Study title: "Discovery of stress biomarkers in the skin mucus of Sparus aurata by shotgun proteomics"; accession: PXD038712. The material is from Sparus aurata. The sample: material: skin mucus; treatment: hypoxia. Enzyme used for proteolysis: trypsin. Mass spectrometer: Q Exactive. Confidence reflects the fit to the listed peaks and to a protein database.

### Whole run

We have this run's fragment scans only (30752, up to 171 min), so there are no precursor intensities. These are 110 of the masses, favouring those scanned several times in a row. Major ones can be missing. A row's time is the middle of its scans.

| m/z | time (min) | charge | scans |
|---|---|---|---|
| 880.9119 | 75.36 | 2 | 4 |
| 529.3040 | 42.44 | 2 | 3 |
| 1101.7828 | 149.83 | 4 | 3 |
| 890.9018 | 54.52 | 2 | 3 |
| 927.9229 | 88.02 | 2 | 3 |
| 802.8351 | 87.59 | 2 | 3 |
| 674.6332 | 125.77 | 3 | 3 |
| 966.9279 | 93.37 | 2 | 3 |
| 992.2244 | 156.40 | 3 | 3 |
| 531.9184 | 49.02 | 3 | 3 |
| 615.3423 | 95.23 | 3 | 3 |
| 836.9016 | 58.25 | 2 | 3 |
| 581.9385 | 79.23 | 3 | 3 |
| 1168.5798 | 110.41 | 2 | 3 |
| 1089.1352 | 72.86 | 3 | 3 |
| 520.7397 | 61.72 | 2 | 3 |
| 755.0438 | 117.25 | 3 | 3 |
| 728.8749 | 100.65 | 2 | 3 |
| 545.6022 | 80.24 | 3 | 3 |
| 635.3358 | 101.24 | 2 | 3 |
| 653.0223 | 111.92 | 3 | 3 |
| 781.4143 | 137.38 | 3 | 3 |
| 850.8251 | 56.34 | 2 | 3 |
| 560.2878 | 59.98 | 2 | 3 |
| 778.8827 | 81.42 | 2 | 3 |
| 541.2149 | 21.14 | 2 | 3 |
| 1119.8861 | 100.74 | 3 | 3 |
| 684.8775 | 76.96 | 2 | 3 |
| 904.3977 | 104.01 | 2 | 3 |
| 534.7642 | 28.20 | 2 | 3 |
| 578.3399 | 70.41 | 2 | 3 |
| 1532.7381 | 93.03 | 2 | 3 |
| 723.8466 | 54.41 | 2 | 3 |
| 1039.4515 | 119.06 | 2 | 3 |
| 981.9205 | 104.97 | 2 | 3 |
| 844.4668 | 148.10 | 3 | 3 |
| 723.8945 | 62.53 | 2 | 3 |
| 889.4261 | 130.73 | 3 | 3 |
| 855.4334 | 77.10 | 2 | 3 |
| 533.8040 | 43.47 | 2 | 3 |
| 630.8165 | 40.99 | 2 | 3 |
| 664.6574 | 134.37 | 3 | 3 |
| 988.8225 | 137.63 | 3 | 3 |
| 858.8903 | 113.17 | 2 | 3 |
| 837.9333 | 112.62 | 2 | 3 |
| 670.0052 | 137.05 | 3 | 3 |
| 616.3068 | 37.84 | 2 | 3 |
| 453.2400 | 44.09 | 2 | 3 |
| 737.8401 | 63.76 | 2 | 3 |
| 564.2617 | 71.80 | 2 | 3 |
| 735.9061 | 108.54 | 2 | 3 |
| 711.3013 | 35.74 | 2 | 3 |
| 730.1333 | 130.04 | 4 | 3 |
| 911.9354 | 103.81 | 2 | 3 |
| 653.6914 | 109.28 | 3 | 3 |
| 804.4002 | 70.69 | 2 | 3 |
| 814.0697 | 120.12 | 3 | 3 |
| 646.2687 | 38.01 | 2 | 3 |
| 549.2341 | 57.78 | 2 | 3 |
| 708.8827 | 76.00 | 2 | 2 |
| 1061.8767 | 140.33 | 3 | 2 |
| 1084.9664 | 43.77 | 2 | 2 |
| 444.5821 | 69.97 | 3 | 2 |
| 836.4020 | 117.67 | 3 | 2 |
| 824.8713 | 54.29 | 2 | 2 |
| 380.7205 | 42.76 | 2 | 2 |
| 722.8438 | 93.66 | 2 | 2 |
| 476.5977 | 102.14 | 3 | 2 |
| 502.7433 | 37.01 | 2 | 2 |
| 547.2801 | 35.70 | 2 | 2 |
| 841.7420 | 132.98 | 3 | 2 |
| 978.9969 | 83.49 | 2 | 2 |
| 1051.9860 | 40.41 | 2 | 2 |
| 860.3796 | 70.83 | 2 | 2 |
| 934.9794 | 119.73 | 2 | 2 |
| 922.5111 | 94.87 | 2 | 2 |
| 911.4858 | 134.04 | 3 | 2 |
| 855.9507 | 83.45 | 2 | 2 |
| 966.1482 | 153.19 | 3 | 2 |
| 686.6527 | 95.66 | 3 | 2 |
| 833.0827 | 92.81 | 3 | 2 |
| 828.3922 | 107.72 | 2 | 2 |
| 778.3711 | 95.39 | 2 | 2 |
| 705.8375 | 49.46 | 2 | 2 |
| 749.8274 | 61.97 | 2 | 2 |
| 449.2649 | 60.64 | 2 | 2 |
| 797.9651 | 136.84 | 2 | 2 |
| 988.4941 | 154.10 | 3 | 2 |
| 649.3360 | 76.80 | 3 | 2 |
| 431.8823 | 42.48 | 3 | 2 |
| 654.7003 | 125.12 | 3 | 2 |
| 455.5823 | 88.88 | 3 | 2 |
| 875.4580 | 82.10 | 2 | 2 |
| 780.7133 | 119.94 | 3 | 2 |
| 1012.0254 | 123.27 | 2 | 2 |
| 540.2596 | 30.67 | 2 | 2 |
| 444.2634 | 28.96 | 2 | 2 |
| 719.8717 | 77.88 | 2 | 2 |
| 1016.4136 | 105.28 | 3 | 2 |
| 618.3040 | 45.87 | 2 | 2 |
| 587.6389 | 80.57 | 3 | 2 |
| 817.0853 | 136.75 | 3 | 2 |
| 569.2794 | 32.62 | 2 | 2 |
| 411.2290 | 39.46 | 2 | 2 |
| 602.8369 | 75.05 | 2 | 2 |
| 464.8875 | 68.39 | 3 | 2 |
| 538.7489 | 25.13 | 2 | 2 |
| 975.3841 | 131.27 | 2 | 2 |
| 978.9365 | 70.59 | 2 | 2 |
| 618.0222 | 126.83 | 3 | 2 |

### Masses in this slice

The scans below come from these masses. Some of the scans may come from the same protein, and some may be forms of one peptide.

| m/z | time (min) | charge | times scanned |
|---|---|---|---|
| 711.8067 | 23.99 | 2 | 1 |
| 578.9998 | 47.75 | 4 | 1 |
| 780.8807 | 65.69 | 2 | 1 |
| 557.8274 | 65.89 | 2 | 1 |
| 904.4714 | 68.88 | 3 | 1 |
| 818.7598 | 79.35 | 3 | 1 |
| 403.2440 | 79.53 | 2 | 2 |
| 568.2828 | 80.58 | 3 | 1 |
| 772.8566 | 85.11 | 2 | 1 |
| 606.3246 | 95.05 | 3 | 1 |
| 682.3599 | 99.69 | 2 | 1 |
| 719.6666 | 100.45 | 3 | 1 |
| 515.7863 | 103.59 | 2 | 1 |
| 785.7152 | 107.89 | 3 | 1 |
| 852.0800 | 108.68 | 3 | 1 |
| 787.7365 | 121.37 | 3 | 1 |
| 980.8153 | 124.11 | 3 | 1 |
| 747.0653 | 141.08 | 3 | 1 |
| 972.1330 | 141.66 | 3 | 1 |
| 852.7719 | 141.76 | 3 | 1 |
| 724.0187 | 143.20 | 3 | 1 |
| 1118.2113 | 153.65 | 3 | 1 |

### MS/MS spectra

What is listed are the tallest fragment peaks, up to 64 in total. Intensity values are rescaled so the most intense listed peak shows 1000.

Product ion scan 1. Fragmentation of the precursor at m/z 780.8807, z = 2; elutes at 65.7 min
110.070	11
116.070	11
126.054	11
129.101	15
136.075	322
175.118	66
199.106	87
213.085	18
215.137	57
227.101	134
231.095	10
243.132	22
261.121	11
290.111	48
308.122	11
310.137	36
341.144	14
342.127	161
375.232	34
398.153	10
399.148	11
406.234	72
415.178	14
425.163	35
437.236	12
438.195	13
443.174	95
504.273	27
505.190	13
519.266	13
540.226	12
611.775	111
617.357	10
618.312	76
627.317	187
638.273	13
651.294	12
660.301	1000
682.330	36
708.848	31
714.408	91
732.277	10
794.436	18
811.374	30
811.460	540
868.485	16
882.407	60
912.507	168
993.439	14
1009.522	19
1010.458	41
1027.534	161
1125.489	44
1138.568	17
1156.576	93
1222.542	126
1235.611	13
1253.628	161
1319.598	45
ID: GSYPEDTPPIETVR - 99%
From: Alpha-2-macroglobulin bait region domain-containing protein (LOC115568978, A0A671UBV1)
Peaks accounted for:
y7	811.460
Imm-Y	136.075
y11²⁺	627.317
y8	912.507
int. PED	342.127
y9	1027.534
y11	1253.628
int. PE	227.101
int. PEDT	443.174
y10	1156.576
y6	714.408
int. TP	199.106
y11-H2O²⁺	618.312
y7²⁺	406.234
y1	175.118
int. IE-CO	215.137
b3-H2O	290.111
y3	375.232
y12²⁺	708.848
y4	504.273
int. IE	243.132
y9-H2O	1009.522
y7-NH3	794.436
int. ET-H2O	213.085
y10-H2O	1138.568
int. YPED	505.190
y11-H2O	1235.611
int. PEDTP	540.226
int. PPIE	437.236
int. YP	261.121
b3	308.122
int. ET	231.095
b7-H2O	732.277
y5	617.357

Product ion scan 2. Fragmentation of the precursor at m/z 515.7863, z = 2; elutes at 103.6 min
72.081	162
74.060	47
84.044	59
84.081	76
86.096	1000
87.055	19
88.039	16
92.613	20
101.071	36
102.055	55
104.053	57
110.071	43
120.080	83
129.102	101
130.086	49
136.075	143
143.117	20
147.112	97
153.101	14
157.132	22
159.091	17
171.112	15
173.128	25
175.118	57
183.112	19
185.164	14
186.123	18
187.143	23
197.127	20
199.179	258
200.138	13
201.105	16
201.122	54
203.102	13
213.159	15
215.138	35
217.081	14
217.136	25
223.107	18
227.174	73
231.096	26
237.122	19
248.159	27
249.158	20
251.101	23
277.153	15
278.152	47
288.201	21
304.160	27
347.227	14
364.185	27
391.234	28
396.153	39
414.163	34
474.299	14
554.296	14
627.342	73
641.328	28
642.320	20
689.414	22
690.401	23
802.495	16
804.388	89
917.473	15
ID: LLYSYLMK - 99%
From: Leucine rich pentatricopeptide repeat containing (LRPPRC, A0A671YBL8)
Peaks accounted for:
Imm-L/I	86.096
a2	199.179
Imm-Y	136.075
y1-H2O	129.102
y1	147.112
y6	804.388
Imm-K-NH3	84.081
b2	227.174
Imm-M	104.053
y1-NH3	130.086
y2	278.152
int. YSY-H2O	396.153
int. YSY	414.163
y5	641.328
y3	391.234
int. LYS	364.185
int. YS	251.101
int. LY-CO	249.158
int. YS-CO	223.107
int. LY	277.153
y7	917.473
y4	554.296

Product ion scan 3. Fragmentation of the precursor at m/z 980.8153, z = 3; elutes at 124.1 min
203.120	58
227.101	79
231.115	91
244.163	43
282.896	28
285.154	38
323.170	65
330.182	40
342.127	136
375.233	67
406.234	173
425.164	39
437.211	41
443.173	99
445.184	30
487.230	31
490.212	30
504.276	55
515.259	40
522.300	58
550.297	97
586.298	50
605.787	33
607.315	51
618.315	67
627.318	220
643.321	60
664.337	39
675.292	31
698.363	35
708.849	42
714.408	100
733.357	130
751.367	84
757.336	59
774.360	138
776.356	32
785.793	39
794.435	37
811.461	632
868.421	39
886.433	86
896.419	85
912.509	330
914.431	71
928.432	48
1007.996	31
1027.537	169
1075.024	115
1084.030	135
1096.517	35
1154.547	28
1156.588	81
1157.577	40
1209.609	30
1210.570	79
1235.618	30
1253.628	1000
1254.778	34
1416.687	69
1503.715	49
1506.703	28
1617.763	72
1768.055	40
Compared with scan 1, the neutral mass is about 1379.68 Da heavier. Recurring here: that scan's y7, y7²⁺, y8, y9, y10, y11, y11²⁺ and y12²⁺.
ID: MVVGQAGMPGPAGGLGGSYPEDTPPIETVR - 99%
From: Alpha-2-macroglobulin bait region domain-containing protein (LOC115568978, A0A671UBV1)
Peaks accounted for:
y11	1253.628
y7	811.461
y8	912.509
y11²⁺	627.318
y7²⁺	406.234
y9	1027.537
b8	774.360
int. PED	342.127
y22²⁺	1084.030
y22-H2O²⁺	1075.024
y6	714.408
int. PEDT	443.173
b2	231.115
y10	1156.588
int. PE	227.101
b14	1210.570
y15	1617.763
y18-NH3²⁺	914.431
y12	1416.687
y3	375.233
y11-H2O²⁺	618.315
int. PGPA	323.170
b7	643.321
b8-NH3	757.336
a2	203.120
y4	504.276
b6	586.298
y13	1503.715
b10	928.432
y12²⁺	708.849
int. PGPAGG	437.211
b5	515.259
b3	330.182
int. VGQ	285.154
y7-NH3	794.435
b12	1096.517
y11-H2O	1235.618
b18-H2O	1506.703

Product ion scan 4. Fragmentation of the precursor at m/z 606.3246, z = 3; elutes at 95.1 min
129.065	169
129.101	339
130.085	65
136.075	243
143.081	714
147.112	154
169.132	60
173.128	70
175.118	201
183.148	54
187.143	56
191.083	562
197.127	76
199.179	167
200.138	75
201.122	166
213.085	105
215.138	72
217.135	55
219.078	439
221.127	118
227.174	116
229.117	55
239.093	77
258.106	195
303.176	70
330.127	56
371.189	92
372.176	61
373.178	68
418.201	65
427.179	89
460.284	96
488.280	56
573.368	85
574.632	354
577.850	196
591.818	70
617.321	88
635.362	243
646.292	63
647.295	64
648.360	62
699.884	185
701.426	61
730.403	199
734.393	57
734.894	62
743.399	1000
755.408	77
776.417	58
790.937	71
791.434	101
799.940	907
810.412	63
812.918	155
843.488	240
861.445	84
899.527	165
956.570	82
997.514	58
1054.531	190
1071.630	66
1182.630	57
ID: SMLSEDRVPTQLALTR - 99%
From: Leucine rich pentatricopeptide repeat containing (LRPPRC, A0A671YBL8)
Peaks accounted for:
y13²⁺	743.399
y14²⁺	799.940
a2	191.083
b2	219.078
y11²⁺	635.362
y1	175.118
y10²⁺	577.850
y12²⁺	699.884
int. LS	201.122
y8	899.527
b15-H2O²⁺	812.918
y14-NH3²⁺	791.434
y4	460.284
y5	573.368
int. VP	197.127
int. LT	215.138
y14-H2O²⁺	790.937
int. LS-CO	173.128
y13-H2O²⁺+i	734.894
y6	701.426
int. VP-CO	169.132
y13-H2O²⁺	734.393
int. LT-CO	187.143

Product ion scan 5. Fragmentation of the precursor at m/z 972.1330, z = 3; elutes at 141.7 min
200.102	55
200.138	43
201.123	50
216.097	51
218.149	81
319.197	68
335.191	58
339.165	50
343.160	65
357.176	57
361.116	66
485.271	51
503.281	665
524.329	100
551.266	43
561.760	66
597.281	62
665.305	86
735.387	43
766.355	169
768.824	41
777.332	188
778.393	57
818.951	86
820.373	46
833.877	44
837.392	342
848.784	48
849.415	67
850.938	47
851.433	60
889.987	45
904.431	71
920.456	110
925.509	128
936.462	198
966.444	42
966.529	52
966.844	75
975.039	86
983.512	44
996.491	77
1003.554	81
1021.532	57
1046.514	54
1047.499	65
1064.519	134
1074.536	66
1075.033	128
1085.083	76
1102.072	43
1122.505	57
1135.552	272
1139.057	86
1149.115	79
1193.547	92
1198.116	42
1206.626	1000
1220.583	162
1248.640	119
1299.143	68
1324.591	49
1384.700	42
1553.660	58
ID: ILGHNNEAASDAMNDLLAQVATNTDSTK - 99%
From: AP-1 complex subunit gamma (AP1G2, A0A671XF13)
Peaks accounted for:
y8	837.392
y11	1135.552
y9	936.462
b15²⁺	777.332
y7	766.355
y10	1064.519
y12	1248.640
b9	920.456
b12	1193.547
y6	665.305
b8	849.415
int. MND	361.116
b11²⁺	561.760
y10-NH3	1047.499
int. NDL	343.160
b12²⁺	597.281
y3	335.191
b15	1553.660
b11	1122.505
y10-H2O	1046.514
b13	1324.591
y8-NH3	820.373
b16²⁺	833.877
y5	551.266
b15-NH3²⁺	768.824

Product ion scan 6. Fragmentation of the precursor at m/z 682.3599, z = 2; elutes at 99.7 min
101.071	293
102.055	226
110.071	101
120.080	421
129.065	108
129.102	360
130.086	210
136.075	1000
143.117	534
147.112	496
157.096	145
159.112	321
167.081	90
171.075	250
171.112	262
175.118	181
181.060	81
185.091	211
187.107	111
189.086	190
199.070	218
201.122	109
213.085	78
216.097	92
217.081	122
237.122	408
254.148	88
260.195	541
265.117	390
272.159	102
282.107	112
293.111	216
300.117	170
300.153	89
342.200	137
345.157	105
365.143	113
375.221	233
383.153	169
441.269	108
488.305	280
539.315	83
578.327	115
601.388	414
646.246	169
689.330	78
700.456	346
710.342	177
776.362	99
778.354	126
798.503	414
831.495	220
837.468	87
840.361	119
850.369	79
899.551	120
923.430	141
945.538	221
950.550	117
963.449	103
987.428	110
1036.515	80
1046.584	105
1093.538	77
ID: ESTTNMVILDIK - 99%
From: Alpha-2-macroglobulin bait region domain-containing protein (LOC115568978, A0A671UBV1)
Peaks accounted for:
y2	260.195
y1	147.112
y5	601.388
y1-H2O	129.102
y6	700.456
y4	488.305
y3	375.221
a1	102.055
y8	945.538
y7	831.495
b2-H2O	199.070
y1-NH3	130.086
a2	189.086
b3-H2O	300.117
b6-H2O	646.246
int. ILD	342.200
b2	217.081
int. VILD	441.269
int. NMV	345.157
y9	1046.584

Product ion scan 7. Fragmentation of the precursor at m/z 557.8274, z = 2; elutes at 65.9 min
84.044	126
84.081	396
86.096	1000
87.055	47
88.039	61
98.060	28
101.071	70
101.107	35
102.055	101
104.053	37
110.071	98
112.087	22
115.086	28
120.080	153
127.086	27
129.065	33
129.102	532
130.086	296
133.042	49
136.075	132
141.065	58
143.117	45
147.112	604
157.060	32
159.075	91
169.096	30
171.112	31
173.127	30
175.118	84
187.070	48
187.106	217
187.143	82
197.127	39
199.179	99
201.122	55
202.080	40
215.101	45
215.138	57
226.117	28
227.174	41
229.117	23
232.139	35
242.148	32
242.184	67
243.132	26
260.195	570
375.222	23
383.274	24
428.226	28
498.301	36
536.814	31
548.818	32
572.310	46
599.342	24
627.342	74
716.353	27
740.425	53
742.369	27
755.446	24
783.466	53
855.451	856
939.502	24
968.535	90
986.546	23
ID: ILRDELDLK - 99%
From: Alpha-2-macroglobulin bait region domain-containing protein (LOC115568978, A0A671UBV1)
Peaks accounted for:
Imm-L/I	86.096
b7	855.451
y1	147.112
y2	260.195
y1-H2O	129.102
Imm-K-NH3	84.081
y1-NH3	130.086
Imm-E-H2O	84.044
Imm-E	102.055
a2	199.179
b8	968.535
b5	627.342
y2-H2O	242.184
Imm-D	88.039
int. EL-CO	215.138
int. LD-CO	201.122
b6	740.425
b2	227.174
b4	498.301
Imm-K	101.107
prec-H2O²⁺	548.818
b7²⁺	428.226
int. EL	243.132
b3	383.274
y5-H2O	599.342
int. LD	229.117
y3	375.222
Imm-R-NH3	112.087

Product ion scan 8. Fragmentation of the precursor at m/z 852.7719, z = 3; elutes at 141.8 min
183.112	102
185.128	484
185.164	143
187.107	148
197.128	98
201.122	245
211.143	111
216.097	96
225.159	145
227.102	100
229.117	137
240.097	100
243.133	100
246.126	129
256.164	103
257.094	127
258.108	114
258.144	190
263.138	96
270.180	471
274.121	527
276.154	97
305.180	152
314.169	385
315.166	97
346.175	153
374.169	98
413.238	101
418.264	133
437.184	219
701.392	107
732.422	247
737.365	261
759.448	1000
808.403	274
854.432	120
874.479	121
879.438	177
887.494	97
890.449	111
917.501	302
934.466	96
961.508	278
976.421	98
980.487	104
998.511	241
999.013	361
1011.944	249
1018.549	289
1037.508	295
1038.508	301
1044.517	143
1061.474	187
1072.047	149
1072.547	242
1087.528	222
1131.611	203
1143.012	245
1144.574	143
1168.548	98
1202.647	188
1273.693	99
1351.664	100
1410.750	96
ID: GLVISGYSPEHDVAGISDPFLQVR - 90%
From: AP-1 complex subunit gamma (AP1G2, A0A671XF13)
Peaks accounted for:
y6	759.448
b3	270.180
y8	961.508
y20²⁺	1087.528
y10	1131.611
int. ISG	258.144
y11	1202.647
y16²⁺	890.449

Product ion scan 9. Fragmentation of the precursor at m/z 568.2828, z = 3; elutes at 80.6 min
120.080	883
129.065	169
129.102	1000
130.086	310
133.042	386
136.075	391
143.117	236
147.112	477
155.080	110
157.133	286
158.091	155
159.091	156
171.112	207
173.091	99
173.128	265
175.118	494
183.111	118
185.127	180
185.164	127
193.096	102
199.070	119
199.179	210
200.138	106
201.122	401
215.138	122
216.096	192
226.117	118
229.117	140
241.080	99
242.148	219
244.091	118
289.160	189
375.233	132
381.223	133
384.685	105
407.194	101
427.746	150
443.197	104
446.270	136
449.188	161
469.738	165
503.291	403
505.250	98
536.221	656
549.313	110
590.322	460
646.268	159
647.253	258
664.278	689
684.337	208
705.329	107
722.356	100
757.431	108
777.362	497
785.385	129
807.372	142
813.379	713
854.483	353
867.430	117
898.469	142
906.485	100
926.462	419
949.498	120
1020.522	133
ID: GNRDIQELLQSC(cam)GGR - 99%
From: a variant or close relative of AIG1-type G domain-containing protein (A0A671UBE0)
Peaks accounted for:
b7	813.379
y6	664.278
y5	536.221
y7	777.362
y1	175.118
b8	926.462
Imm-C(cam)	133.042
y6-NH3	647.253
b6	684.337
y3	289.160
y4	449.188
y6-H2O	646.268
y1-NH3	158.091
a8	898.469
a7	785.385
b4	443.197
b7²⁺	407.194

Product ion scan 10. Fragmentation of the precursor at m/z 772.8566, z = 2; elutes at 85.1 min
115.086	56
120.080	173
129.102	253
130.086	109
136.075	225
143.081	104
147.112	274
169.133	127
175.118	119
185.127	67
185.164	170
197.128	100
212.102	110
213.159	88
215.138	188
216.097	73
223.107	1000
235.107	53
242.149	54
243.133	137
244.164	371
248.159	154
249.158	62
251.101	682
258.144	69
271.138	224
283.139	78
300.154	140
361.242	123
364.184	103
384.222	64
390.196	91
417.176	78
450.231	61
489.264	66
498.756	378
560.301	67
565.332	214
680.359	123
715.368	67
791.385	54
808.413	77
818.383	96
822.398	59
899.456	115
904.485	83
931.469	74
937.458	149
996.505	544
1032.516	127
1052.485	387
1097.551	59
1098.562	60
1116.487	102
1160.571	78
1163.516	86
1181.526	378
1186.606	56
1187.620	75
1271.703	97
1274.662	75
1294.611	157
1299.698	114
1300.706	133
ID: SYIEDEQDGFLTK - 99%
From: AIG1-type G domain-containing protein (A0A671UBE0)
Peaks accounted for:
a2	223.107
b2	251.101
y9	1052.485
y10	1181.526
y1	147.112
y1-H2O	129.102
Imm-Y	136.075
y5	565.332
int. LT	215.138
Imm-F	120.080
y11	1294.611
y2	248.159
y8	937.458
int. IE	243.133
y6	680.359
y3	361.242
y1-NH3	130.086
b3	364.184
int. LT-H2O	197.128
y10-H2O	1163.516
y7	808.413
y7-NH3	791.385

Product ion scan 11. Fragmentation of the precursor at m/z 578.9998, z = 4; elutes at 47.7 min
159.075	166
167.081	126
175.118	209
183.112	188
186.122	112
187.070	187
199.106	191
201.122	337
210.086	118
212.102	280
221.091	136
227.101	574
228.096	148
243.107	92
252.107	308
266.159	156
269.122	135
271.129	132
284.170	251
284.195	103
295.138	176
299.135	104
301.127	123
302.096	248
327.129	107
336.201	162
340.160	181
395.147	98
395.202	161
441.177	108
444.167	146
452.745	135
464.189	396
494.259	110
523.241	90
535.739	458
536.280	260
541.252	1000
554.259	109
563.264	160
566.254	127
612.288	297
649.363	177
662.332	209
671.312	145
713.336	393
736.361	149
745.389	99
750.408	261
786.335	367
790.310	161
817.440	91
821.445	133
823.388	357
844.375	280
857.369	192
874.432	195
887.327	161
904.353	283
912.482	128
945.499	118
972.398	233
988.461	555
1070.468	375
ID: YYHNPDNPNGAPEMTAPC(cam)HK - 99%
From: Alpha-2-macroglobulin bait region domain-containing protein (LOC115568978, A0A671UBV1)
Peaks accounted for:
y4	541.252
y9²⁺	535.739
b3	464.189
y6	713.336
y9	1070.468
y5	612.288
b7	904.353
y7	844.375
y2	284.170
int. PNGA	340.160
b7-NH3	887.327
b6	790.310
y2-H2O	266.159
b7-NH3²⁺	444.167
int. PNG	269.122
y4²⁺	271.129
int. PNGAPE	566.254
b2	327.129
a2	299.135
int. PC(cam)H	395.147
int. NGA	243.107
y4-H2O	523.241

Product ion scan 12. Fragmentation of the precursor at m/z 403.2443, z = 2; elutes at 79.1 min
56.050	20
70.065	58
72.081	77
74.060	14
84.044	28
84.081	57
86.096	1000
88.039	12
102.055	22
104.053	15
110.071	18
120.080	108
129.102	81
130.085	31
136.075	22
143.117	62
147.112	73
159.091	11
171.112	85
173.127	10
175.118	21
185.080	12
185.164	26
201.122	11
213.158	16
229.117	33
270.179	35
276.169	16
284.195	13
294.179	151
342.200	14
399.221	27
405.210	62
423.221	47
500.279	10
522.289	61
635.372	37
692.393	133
ID: LGLVEFK - 99%
From: Calpain-2 catalytic subunit (CAPN2, A0A671TE09)
Peaks accounted for:
Imm-L/I	86.096
y2	294.179
y6	692.393
Imm-F	120.080
b2	171.112
y1-H2O	129.102
Imm-V	72.081
y1	147.112
a2	143.117
y3-H2O	405.210
y4	522.289
Imm-K-NH3	84.081
y3	423.221
y5	635.372
int. GLV	270.179
int. VE	229.117
y1-NH3	130.085
Imm-E-H2O	84.044
int. GLVE	399.221
int. LV-CO	185.164
Imm-E	102.055
y2-H2O	276.169
int. LV	213.158
int. LVE	342.200
b3	284.195
int. VE-CO	201.122

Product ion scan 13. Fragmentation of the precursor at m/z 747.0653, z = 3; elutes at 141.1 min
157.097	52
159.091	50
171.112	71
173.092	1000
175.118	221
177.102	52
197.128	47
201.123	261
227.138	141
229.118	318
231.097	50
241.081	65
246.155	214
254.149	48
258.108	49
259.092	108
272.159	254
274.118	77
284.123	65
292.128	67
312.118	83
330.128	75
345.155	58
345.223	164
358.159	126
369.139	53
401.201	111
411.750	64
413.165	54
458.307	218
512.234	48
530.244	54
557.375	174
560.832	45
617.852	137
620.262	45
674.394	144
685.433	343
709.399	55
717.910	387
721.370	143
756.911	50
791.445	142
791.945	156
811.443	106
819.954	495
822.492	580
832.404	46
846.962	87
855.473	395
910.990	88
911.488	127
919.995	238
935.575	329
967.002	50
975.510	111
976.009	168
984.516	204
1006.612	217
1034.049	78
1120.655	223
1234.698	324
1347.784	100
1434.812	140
ID: TAVEEAGFSLNNALHQVLVAR - 99%
From: Calpain-2 catalytic subunit (CAPN2, A0A671TE09)
Peaks accounted for:
b2	173.092
y7	822.492
y15²⁺	819.954
y16²⁺	855.473
y13²⁺	717.910
y6	685.433
y8	935.575
y11	1234.698
int. VE	229.118
int. SL	201.123
b3	272.159
y17²⁺	919.995
y10	1120.655
y1	175.118
y4	458.307
y9	1006.612
y2	246.155
y18²⁺	984.516
y5	557.375
y18-NH3²⁺	976.009
y3	345.223
y14²⁺+i	791.945
y12²⁺	674.394
y14²⁺	791.445
y13	1434.812
y11²⁺	617.852
y17-NH3²⁺	911.488
int. VEE	358.159
b4	401.201
y18-H2O²⁺	975.510
int. EE	259.092
y15-NH3²⁺	811.443
y12	1347.784
y17-H2O²⁺	910.990
y16-NH3²⁺	846.962
int. EEA-H2O	312.118
y19²⁺	1034.049
int. GFS-H2O	274.118
int. EEA	330.128
int. AV	171.112
int. GFS	292.128
int. EE-H2O	241.081
y7²⁺	411.750
y13-NH3²⁺	709.399
b5	530.244
int. EE-CO	231.097
int. EAG	258.108
b5-H2O	512.234
b3-H2O	254.149
y10²⁺	560.832

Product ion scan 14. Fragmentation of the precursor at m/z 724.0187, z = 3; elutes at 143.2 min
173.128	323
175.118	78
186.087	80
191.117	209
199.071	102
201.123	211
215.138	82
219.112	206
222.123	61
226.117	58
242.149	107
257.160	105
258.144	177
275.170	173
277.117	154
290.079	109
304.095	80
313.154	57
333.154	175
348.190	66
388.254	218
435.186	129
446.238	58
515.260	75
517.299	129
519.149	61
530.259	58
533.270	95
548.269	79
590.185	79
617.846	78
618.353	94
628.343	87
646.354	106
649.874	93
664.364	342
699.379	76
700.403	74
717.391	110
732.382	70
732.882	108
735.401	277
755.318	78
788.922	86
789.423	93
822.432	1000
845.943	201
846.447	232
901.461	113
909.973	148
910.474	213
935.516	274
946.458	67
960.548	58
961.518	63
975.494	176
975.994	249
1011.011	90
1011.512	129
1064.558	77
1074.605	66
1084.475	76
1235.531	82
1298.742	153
ID: SLFGQLAGGDC(cam)EISAFELQK - 99%
From: Calpain-2 catalytic subunit (CAPN2, A0A671TE09)
Peaks accounted for:
y7	822.432
y5	664.364
a2	173.128
y6	735.401
y8	935.516
y3	388.254
b2	201.123
int. AF-CO	191.117
int. AF	219.112
y2-NH3	258.144
int. FGQ	333.154
y2	275.170
int. FE	277.117
y4	517.299
int. SAFE	435.186
b7	717.391
int. C(cam)E	290.079
int. QL	242.149
b6	646.354
y2-H2O	257.160
b5	533.270
b6-H2O	628.343
b12	1235.531
int. GQ	186.087
y9	1064.558
b7-H2O	699.379
b5-H2O	515.260
b10	946.458
b3	348.190
int. LFGQ	446.238

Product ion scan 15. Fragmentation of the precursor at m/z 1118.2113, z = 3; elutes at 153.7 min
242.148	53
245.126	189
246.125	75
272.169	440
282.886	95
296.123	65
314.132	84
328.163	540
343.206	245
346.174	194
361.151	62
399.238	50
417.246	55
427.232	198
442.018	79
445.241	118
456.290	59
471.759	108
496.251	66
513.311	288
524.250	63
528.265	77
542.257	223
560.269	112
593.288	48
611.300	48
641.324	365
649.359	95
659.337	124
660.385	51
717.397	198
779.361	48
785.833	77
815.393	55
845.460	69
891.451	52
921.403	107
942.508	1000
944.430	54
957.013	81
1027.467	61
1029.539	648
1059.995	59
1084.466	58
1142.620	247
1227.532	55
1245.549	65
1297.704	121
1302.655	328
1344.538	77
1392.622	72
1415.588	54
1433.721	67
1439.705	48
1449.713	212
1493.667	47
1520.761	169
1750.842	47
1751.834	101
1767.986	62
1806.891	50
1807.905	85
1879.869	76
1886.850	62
ID: DVPFTVPDTITTWETEAFC(cam)LSPQGFGLAPR - 99%
From: Alpha-2-macroglobulin bait region domain-containing protein (LOC115568978, A0A671UBV1)
Peaks accounted for:
y9	942.508
y10	1029.539
int. PFT-H2O	328.163
y2	272.169
b6-H2O	641.324
y12	1302.655
y5	513.311
y11	1142.620
y3	343.206
b5-H2O	542.257
y13	1449.713
y7	717.397
int. PFT	346.174
int. PF	245.126
y14	1520.761
b6	659.337
int. VPFT	445.241
b5	560.269
y9²⁺	471.759
int. PDT	314.132
int. PDTIT	528.265
y17	1879.869
y8	845.460
int. PDT-H2O	296.123
int. C(cam)LS	361.151
y4	456.290
int. GLA	242.148
y6	660.385
y16	1750.842

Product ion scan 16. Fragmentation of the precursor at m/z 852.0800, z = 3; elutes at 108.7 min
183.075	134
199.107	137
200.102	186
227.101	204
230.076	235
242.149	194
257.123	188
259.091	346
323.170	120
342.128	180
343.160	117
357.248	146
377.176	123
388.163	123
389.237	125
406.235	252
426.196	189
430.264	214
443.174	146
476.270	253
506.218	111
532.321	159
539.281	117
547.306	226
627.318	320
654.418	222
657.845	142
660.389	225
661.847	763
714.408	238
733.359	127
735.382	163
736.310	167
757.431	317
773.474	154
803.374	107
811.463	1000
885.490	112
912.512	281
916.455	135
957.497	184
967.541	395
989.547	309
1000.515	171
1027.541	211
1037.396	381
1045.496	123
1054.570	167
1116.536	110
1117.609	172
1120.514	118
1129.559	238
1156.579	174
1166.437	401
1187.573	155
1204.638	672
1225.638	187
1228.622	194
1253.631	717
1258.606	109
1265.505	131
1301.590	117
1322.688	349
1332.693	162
Against scan 3, the neutral mass is about 386.21 Da lighter. Shared peaks include scan 3's y6, y7, y7²⁺, y8, y9, y10, y11 and y11²⁺. Moved by the same mass: scan 3's b7 to 257.123 (b3 here), b8 to 388.163 (b4 here).
ID: QAGMPGPAGGLGGSYPEDTPPIETVR - 90%
From: Alpha-2-macroglobulin bait region domain-containing protein (LOC115568978, A0A671UBV1)
Peaks accounted for:
y7	811.463
y11	1253.631
y11²⁺	627.318
y8	912.512
y7²⁺	406.235
y6	714.408
y9	1027.541
b3	257.123
b2	200.102
int. PED	342.128
y10	1156.579
int. PEDT	443.174
b2-NH3	183.075
b4	388.163
int. PGPA	323.170
b14-H2O	1120.514
b15	1301.590

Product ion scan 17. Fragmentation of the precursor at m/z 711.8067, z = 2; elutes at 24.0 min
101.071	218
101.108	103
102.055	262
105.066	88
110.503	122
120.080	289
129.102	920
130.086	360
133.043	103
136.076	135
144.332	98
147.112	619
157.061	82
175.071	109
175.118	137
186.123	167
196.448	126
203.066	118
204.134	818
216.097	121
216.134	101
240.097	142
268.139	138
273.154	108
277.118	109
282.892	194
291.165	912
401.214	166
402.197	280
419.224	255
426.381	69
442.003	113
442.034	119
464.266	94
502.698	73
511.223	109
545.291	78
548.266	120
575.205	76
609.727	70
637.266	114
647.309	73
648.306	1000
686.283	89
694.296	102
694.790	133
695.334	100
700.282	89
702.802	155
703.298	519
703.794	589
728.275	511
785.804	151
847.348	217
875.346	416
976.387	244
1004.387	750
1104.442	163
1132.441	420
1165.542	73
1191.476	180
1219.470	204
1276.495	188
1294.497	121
ID: (pyro)-QRENGC(cam)FEQSGK - 99%
From: Alpha-2-macroglobulin bait region domain-containing protein (LOC115568978, A0A671UBV1)
Peaks accounted for:
y1-H2O	129.102
y3	291.165
y2	204.134
b8	1004.387
y1	147.112
prec-NH3²⁺+i	703.794
prec-NH3²⁺	703.298
b6	728.275
b9	1132.441
b7	875.346
y1-NH3	130.086
Imm-F	120.080
y4-NH3	402.197
Imm-E	102.055
y4	419.224
a8	976.387
Imm-Q	101.071
a7	847.348
b10	1219.470
b11	1276.495
a10	1191.476
y2-H2O	186.123
y4-H2O	401.214
a9	1104.442
prec-H2O²⁺	702.802
b2	268.139
int. QS	216.097
y5	548.266
b4	511.223
int. FE	277.118
y3-H2O	273.154
Imm-K	101.108
Imm-C(cam)	133.043
y6	695.334
a6	700.282
b8²⁺	502.698

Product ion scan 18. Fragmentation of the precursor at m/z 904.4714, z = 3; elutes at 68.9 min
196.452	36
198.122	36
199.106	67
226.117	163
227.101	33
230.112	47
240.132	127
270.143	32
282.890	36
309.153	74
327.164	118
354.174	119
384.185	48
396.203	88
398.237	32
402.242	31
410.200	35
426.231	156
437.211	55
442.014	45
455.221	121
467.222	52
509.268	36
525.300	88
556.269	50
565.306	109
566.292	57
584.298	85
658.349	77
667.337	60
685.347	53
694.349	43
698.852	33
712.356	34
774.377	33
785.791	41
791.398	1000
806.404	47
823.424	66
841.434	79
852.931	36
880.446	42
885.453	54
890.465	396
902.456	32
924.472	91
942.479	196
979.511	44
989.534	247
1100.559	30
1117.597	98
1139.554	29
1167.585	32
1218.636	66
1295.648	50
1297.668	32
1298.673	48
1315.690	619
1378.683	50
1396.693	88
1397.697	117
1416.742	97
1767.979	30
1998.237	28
ID: EKPATNTVTPQQTPTQVVPEYQVR - 99%
From: Leucine rich pentatricopeptide repeat containing (LRPPRC, A0A671YBL8)
Peaks accounted for:
y6	791.398
y11	1315.690
y7	890.465
y8	989.534
b9	942.479
int. PQ	226.117
b4	426.231
b2-H2O	240.132
int. TPQQ	455.221
int. PQQ	354.174
int. TPQ	327.164
b13+i	1397.697
y4	565.306
y9	1117.597
y12	1416.742
b9-H2O	924.472
b13	1396.693
y6²⁺	396.203
int. PTQVV	525.300
b11²⁺	584.298
b8	841.434
y11²⁺	658.349
int. TPQ-H2O	309.153
int. TP	199.106
y10	1218.636
b8-H2O	823.424
y15²⁺	885.453
b12	1295.648
b13-H2O	1378.683
int. PATN	384.185
y11-NH3	1298.673
int. QT	230.112
y5	694.349
b5-H2O	509.268
int. PQ-CO	198.122
b16-H2O²⁺	852.931
y6-NH3	774.377
int. PE	227.101
b13²⁺	698.852
int. PAT	270.143
a4	398.237
y11-H2O	1297.668
b17-H2O²⁺	902.456
b11	1167.585
y3	402.242
y9-NH3	1100.559

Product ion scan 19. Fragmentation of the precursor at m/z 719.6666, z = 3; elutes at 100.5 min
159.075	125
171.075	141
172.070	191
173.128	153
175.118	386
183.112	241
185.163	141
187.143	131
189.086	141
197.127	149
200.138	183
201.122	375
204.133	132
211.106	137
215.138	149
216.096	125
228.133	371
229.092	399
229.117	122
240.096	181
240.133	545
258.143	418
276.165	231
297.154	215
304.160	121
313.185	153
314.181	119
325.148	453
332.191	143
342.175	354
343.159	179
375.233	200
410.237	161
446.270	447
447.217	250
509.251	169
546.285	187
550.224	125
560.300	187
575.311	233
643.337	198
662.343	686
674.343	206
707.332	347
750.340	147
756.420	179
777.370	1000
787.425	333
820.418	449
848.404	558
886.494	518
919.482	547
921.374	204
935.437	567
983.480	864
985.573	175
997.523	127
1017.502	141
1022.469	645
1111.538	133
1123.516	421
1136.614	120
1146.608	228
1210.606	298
ID: GSLMGC(cam)SIDITSSADSEAVTR - 99%
From: Calpain-2 catalytic subunit (CAPN2, A0A671TE09)
Peaks accounted for:
y7	777.370
y6	662.343
y10	1022.469
y9	935.437
y8	848.404
b3-H2O	240.133
y4	446.270
y11	1123.516
b3	258.143
y1	175.118
y5	575.311
y2	276.165
b9	921.374
y3	375.233
Further peaks fit a co-eluting peptide: INGGIYLM(ox)IDNAK (2+, m/z 719.37): b2 228.133, y3 332.191, b4 342.175, y4 447.217, y5 560.300, y6 707.332, y7 820.418, y8 983.480, y11 1210.606

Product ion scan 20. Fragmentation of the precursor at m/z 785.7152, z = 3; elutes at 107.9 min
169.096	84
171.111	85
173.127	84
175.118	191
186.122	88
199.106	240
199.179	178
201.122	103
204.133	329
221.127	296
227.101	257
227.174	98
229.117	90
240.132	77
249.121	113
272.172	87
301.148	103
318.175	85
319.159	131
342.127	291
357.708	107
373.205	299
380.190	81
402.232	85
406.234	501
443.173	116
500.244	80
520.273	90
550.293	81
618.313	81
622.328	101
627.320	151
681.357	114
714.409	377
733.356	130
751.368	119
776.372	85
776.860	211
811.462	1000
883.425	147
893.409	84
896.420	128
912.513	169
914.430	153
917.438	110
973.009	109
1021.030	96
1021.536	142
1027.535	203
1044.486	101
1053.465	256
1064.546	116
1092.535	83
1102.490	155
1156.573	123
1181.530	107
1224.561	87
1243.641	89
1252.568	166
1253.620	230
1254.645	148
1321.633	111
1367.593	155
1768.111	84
Compared with scan 16, the neutral mass is about 199.09 Da lighter. The peaks in common include that scan's y6, y7, y7²⁺, y8, y9, y10, y11 and y11²⁺. Shifted by that mass: scan 16's b15 to 1102.490 (b13 here).
ID: GMPGPAGGLGGSYPEDTPPIETVR - 90%
From: Alpha-2-macroglobulin bait region domain-containing protein (LOC115568978, A0A671UBV1)
Peaks accounted for:
y7	811.462
y7²⁺	406.234
y6	714.409
int. PED	342.127
y11	1253.620
y9	1027.535
y1	175.118
y8	912.513
b13	1102.490
y18-NH3²⁺	914.430
y11²⁺	627.320
y10	1156.573
int. PEDT	443.173
y6²⁺	357.708
b14-H2O	1181.530
int. PGPAG	380.190
y11-H2O²⁺	618.313

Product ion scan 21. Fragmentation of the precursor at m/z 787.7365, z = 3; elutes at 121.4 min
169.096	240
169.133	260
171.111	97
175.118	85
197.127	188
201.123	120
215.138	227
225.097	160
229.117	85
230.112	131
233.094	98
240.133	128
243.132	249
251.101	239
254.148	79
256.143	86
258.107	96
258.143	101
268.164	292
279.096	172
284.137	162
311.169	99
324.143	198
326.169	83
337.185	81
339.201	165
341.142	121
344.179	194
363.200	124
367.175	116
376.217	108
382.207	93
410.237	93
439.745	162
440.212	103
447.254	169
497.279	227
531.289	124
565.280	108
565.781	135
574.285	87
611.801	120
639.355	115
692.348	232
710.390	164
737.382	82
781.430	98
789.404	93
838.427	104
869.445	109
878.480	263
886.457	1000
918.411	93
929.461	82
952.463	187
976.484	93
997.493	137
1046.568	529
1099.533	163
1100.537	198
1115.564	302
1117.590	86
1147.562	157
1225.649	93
ID: WHTGPLPWTAVTQPDQVATQK - 90%
From: VRK serine/threonine kinase 3 (vrk3, A0A671YKY3)
Peaks accounted for:
y8	886.457
y10	1115.564
int. GPL	268.164
b6	692.348
b2	324.143
y4	447.254
b20-NH3²⁺	1099.533
b10	1147.562
y9-NH3	997.493
b10-H2O²⁺+i	565.781
int. QPD	341.142
y3	376.217
b10-H2O²⁺	565.280
int. PDQV	440.212
y2-NH3	258.143
b7	789.404
b10²⁺	574.285

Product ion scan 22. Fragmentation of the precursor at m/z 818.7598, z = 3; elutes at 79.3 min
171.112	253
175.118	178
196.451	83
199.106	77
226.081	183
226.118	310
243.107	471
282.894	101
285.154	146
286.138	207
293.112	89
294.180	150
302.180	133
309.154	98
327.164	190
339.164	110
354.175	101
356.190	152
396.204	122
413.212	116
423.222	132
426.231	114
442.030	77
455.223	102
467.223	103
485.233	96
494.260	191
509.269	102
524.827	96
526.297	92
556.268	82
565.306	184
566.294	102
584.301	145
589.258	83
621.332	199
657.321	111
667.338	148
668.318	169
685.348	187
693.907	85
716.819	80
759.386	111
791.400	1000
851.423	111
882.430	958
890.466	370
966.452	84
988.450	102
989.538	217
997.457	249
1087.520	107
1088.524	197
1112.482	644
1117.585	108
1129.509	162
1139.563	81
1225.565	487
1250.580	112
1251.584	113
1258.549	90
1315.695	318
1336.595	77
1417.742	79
Against scan 18, this peptide measures about 257.13 Da lighter. Shared peaks include that scan's y4, y6, y6²⁺, y7, y8, y9 and y11. Shifted by that mass: scan 18's b8 to 584.301 (b6 here), b9 to 685.348 (b7 here), b13 to 1139.563 (b11 here).
ID: PATNTVTPQQTPTQVVPEYQVR - 90%
From: Leucine rich pentatricopeptide repeat containing (LRPPRC, A0A671YBL8)
Peaks accounted for:
y6	791.400
y7	890.466
y11	1315.695
y8	989.538
int. TPQ	327.164
b7	685.348
y4	565.306
y1	175.118
b7-NH3	668.318
b7-H2O	667.338
b6	584.301
y6²⁺	396.204
int. VTPQ	426.231
y5-NH3²⁺	339.164
y9	1117.585
b5-H2O	467.223
b6-H2O	566.294
int. TPQQ	455.223
int. PQQ	354.175
int. TPQ-H2O	309.154
b5	485.233
b11	1139.563

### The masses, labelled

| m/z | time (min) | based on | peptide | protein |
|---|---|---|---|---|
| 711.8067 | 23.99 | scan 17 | (pyro)-QRENGC(cam)FEQSGK | Alpha-2-macroglobulin bait region domain-containing protein (A0A671UBV1) |
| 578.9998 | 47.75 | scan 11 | YYHNPDNPNGAPEMTAPC(cam)HK | Alpha-2-macroglobulin bait region domain-containing protein (A0A671UBV1) |
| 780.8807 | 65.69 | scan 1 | GSYPEDTPPIETVR | Alpha-2-macroglobulin bait region domain-containing protein (A0A671UBV1) |
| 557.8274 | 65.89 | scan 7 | ILRDELDLK | Alpha-2-macroglobulin bait region domain-containing protein (A0A671UBV1) |
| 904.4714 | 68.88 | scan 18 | EKPATNTVTPQQTPTQVVPEYQVR | LRPPRC |
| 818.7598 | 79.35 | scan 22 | PATNTVTPQQTPTQVVPEYQVR | LRPPRC |
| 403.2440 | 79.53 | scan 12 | LGLVEFK | CAPN2 |
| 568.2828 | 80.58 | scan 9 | GNRDIQELLQSC(cam)GGR | a variant or close relative of AIG1-type G domain-containing protein (A0A671UBE0) |
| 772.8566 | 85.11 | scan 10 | SYIEDEQDGFLTK | AIG1-type G domain-containing protein (A0A671UBE0) |
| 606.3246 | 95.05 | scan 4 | SMLSEDRVPTQLALTR | LRPPRC |
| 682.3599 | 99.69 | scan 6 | ESTTNMVILDIK | Alpha-2-macroglobulin bait region domain-containing protein (A0A671UBV1) |
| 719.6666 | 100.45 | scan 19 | GSLMGC(cam)SIDITSSADSEAVTR | CAPN2 |
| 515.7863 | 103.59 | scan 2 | LLYSYLMK | LRPPRC |
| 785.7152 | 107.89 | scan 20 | GMPGPAGGLGGSYPEDTPPIETVR | Alpha-2-macroglobulin bait region domain-containing protein (A0A671UBV1) |
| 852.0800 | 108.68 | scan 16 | QAGMPGPAGGLGGSYPEDTPPIETVR | Alpha-2-macroglobulin bait region domain-containing protein (A0A671UBV1) |
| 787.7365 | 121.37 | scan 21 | WHTGPLPWTAVTQPDQVATQK | vrk3 |
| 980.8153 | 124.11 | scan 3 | MVVGQAGMPGPAGGLGGSYPEDTPPIETVR | Alpha-2-macroglobulin bait region domain-containing protein (A0A671UBV1) |
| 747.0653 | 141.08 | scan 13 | TAVEEAGFSLNNALHQVLVAR | CAPN2 |
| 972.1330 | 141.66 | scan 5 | ILGHNNEAASDAMNDLLAQVATNTDSTK | AP1G2 |
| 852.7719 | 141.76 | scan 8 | GLVISGYSPEHDVAGISDPFLQVR | AP1G2 |
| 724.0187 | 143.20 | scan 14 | SLFGQLAGGDC(cam)EISAFELQK | CAPN2 |
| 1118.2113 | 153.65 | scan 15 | DVPFTVPDTITTWETEAFC(cam)LSPQGFGLAPR | Alpha-2-macroglobulin bait region domain-containing protein (A0A671UBV1) |

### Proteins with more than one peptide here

- Scans 1, 3, 6, 7, 11, 15, 16, 17 and 20: 9 peptides of Alpha-2-macroglobulin bait region domain-containing protein (LOC115568978, A0A671UBV1). These scans cover residues 269-288, 315-323, 712-741, 762-791, 1066-1077 and 1342-1353 of its 1443 residues.
- Scans 2, 4, 18 and 22: 4 peptides of Leucine rich pentatricopeptide repeat containing (LRPPRC, A0A671YBL8). These scans cover residues 1059-1082, 1173-1188 and 1359-1366 of its 1439 residues.
- Scans 5 and 8: 2 peptides of AP-1 complex subunit gamma (AP1G2, A0A671XF13). These scans cover residues 225-248 and 255-282 of its 801 residues.
- Scans 9 and 10: 2 peptides of AIG1-type G domain-containing protein (A0A671UBE0) or of its close relatives.
- Scans 12, 13, 14 and 19: 4 peptides of Calpain-2 catalytic subunit (CAPN2, A0A671TE09). These scans cover residues 236-256, 533-552, 589-595 and 626-646 of its 691 residues.